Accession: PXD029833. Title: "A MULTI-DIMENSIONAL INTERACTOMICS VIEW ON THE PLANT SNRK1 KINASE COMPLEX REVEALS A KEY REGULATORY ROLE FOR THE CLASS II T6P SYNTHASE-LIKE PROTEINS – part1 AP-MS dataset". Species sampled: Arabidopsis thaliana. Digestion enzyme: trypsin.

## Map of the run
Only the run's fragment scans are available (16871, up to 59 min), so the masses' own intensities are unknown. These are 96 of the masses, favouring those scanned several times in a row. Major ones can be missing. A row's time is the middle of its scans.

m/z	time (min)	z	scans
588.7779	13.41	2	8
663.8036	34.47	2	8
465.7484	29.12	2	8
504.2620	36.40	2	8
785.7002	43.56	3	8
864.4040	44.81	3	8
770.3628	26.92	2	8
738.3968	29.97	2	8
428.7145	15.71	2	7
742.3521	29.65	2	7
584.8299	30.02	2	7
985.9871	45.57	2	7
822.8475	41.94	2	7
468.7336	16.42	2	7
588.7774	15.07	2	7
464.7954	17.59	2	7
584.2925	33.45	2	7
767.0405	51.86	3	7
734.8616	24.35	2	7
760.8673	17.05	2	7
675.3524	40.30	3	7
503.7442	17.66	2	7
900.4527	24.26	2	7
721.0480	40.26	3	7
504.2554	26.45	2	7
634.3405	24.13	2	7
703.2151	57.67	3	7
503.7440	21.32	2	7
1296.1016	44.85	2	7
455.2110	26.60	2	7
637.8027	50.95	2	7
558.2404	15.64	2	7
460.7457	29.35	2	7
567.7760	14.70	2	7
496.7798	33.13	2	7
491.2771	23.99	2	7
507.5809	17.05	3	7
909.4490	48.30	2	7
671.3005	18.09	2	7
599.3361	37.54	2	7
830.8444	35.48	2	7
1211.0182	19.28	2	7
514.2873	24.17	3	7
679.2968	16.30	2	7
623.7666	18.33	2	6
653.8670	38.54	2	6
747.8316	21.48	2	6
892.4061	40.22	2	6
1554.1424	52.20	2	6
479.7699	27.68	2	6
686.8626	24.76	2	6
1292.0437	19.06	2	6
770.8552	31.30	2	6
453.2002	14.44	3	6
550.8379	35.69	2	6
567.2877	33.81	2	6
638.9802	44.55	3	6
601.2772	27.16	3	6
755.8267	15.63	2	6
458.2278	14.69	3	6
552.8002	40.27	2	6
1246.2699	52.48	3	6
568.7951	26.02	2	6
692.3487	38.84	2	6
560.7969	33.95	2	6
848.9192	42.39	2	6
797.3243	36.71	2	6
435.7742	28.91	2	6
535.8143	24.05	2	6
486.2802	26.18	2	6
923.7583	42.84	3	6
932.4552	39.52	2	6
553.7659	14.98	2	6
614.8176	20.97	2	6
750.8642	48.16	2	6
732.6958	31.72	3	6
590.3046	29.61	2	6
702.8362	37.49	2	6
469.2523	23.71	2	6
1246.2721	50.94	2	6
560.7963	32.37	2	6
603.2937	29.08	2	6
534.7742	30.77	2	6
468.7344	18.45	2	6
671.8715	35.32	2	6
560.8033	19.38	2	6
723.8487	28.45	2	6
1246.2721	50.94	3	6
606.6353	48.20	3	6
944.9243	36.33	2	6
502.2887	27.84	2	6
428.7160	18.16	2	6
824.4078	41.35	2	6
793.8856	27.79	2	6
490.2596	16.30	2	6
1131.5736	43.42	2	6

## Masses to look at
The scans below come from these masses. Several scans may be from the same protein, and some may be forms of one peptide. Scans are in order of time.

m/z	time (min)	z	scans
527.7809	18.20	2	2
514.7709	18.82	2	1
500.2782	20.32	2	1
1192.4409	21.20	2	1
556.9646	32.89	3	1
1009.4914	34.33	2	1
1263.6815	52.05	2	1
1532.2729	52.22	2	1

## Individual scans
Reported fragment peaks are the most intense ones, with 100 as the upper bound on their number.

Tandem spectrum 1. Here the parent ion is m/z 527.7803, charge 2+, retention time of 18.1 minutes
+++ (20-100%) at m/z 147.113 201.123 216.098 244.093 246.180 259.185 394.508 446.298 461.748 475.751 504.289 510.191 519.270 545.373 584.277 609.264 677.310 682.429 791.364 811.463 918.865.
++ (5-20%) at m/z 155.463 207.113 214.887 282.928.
Matches: {"NEEHVSLVK": "99%"}
Source protein: 14-3-3-like protein G-BOX factor 14 kappa (GRF8, P48348)
Identified fragments: 147.113 is y1, 201.123 is internal SL, 216.098 is a2, 244.093 is b2, 246.180 is y2, 446.298 is y4, 461.748 is y8-H2O^2, 510.191 is b4, 519.270 is p-NH3^2, 545.373 is y5, 609.264 is b5, 682.429 is y6, 791.364 is b7-H2O, 811.463 is y7

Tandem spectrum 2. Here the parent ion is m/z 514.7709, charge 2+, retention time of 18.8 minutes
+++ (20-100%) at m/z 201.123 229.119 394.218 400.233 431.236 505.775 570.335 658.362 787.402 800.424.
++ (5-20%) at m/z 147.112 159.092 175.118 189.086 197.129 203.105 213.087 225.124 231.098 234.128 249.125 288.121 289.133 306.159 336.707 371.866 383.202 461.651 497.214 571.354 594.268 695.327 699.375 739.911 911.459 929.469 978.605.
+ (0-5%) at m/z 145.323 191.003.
Matches: {"VETEGLPQR": "99%"}
Source protein: Sucrase/ferredoxin-like family protein (At3g27570, F4IWK4)
Identified fragments: 175.118 is y1, 201.123 is a2, 213.087 is internal ET-H2O, 229.119 is b2, 231.098 is internal ET, 383.202 is y3-NH3, 400.233 is y3, 505.775 is p-H2O^2, 570.335 is y5, 699.375 is y6, 800.424 is y7, 911.459 is y8-H2O, 929.469 is y8

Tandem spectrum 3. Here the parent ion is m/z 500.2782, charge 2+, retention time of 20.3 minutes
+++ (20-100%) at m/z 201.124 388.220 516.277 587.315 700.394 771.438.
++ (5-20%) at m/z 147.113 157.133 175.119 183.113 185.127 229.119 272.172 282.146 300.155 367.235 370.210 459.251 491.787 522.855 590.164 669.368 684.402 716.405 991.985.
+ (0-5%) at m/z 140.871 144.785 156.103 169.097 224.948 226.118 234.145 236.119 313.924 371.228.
Matches: {"EVALAGAPGSK": "99%"}
Source protein: At1g70770 (F15H11.2, Q9S791)
Identified fragments: 147.113 is y1, 157.133 is internal AL-CO, 169.097 is internal AP, 185.127 is internal AL, 201.124 is a2, 226.118 is internal GAP, 229.119 is b2, 234.145 is y2, 282.146 is b3-H2O, 300.155 is b3, 370.210 is y4-H2O, 388.220 is y4, 459.251 is y5, 516.277 is y6, 587.315 is y7, 700.394 is y8, 771.438 is y9

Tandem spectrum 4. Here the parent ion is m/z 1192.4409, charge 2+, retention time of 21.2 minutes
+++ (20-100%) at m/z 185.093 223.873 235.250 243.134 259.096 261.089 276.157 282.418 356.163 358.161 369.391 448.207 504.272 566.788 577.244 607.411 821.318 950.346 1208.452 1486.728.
Matches: {"EMLEDNEGEEEEEDEEGDEK": "90%"}
Source protein: DEAD-box ATP-dependent RNA helicase 28 (RH28, Q9ZRZ8)
Identified fragments: 243.134 is internal LE, 261.089 is b2, 276.157 is y2, 356.163 is b3-H2O, 358.161 is internal LED, 448.207 is y4, 577.244 is y5, 821.318 is y7, 950.346 is y8, 1208.452 is y10

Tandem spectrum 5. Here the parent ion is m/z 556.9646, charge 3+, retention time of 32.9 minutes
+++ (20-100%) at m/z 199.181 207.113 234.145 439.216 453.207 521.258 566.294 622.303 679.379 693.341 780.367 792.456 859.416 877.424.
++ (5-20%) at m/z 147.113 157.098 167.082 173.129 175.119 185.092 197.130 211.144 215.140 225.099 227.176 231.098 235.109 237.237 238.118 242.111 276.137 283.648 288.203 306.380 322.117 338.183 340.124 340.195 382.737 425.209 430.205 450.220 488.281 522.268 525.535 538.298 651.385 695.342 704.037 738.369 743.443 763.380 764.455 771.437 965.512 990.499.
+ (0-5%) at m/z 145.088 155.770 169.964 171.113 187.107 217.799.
Matches: {"LLDSHLIPSATASESK": "99%"}
Source protein: 14-3-3-like protein G-BOX factor 14 kappa (GRF8, P48348)
Identified fragments: 147.113 is y1, 157.098 is internal PS-CO, 167.082 is internal PS-H2O, 185.092 is internal PS, 199.181 is a2, 211.144 is internal IP, 225.099 is internal SH, 227.176 is b2, 234.145 is y2, 283.648 is b5^2, 322.117 is internal DSH-H2O, 338.183 is internal SHL, 340.124 is internal DSH, 340.195 is b6^2, 430.205 is y9-H2O^2, 439.216 is y9^2, 450.220 is y4, 453.207 is internal LDSH, 521.258 is y5, 538.298 is a5, 566.294 is b5, 622.303 is y6, 651.385 is a6, 679.379 is b6, 693.341 is y7, 780.367 is y8, 792.456 is b7, 859.416 is y9-H2O, 877.424 is y9, 990.499 is y10

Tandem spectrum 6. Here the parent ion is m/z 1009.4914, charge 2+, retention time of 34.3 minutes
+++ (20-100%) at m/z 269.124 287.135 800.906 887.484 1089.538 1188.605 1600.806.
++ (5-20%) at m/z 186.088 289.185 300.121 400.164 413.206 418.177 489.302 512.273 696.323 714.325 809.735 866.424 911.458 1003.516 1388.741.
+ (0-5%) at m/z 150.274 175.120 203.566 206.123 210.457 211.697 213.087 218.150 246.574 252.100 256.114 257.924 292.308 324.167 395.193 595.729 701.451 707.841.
Matches: {"GQTMPDSLVSDPETATVAAK": "99%"}
Source protein: Eukaryotic translation initiation factor 4G (EIF4G, Q76E23)
Identified fragments: 186.088 is b2, 213.087 is internal PD, 218.150 is y2, 269.124 is b3-H2O, 287.135 is b3, 289.185 is y3, 300.121 is internal PDS, 400.164 is b4-H2O, 413.206 is internal PDSL, 418.177 is b4, 489.302 is y5, 512.273 is internal PDSLV, 800.906 is y16^2, 866.424 is y17^2, 887.484 is y9, 1089.538 is y11, 1188.605 is y12, 1388.741 is y14, 1600.806 is y16

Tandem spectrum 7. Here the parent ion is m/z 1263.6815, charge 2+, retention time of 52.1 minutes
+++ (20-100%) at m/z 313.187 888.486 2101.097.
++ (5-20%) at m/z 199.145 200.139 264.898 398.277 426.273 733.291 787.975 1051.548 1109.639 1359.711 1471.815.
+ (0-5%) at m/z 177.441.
Matches: {"VVNIPNSMTVLDELLPISIEMAK": "60%", "something unlisted": "40%"}
Source protein: Trifunctional UDP-glucose 4,6-dehydratase/UDP-4-keto-6-deoxy-D-glucose 3,5-epimerase/UDP-4-keto-L-rhamnose-reductase RHM1 (RHM1, Q9SYM5), if the peptide is right
Identified fragments: 199.145 is b2, 200.139 is y2-H2O, 313.187 is b3, 398.277 is a4, 426.273 is b4, 888.486 is y8, 1471.815 is y13, 2101.097 is y19

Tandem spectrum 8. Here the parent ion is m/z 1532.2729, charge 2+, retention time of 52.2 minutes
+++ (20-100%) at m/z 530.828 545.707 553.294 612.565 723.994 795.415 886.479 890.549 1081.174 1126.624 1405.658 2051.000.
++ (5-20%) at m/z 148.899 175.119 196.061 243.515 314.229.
Matches: {"IDPLNLEAFLVEASESYASQPEIQLMR": "60%", "something unlisted": "40%"}
Source protein: At1g70770 (F15H11.2, Q9S791), if the peptide is right
Identified fragments: 175.119 is y1, 553.294 is b5, 795.415 is b7, 886.479 is y7, 1126.624 is b10, 1405.658 is y12-NH3, 2051.000 is y18

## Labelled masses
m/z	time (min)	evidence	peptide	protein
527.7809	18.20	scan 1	NEEHVSLVK	GRF8
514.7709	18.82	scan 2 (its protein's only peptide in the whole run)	VETEGLPQR	Sucrase/ferredoxin-like family protein (F4IWK4) (rests on one peptide)
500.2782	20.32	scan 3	EVALAGAPGSK	F15H11.2
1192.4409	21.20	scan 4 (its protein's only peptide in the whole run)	EMLEDNEGEEEEEDEEGDEK	RH28 (rests on one peptide)
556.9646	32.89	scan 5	LLDSHLIPSATASESK	GRF8
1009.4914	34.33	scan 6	GQTMPDSLVSDPETATVAAK	EIF4G
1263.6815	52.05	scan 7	VVNIPNSMTVLDELLPISIEMAK (uncertain)	RHM1, if the peptide is right
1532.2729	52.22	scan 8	IDPLNLEAFLVEASESYASQPEIQLMR (uncertain)	F15H11.2, if the peptide is right

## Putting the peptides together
- Scans 1 and 5: 2 peptides of 14-3-3-like protein G-BOX factor 14 kappa (GRF8, P48348). These scans cover residues 81-89 and 109-124 of its 248 residues.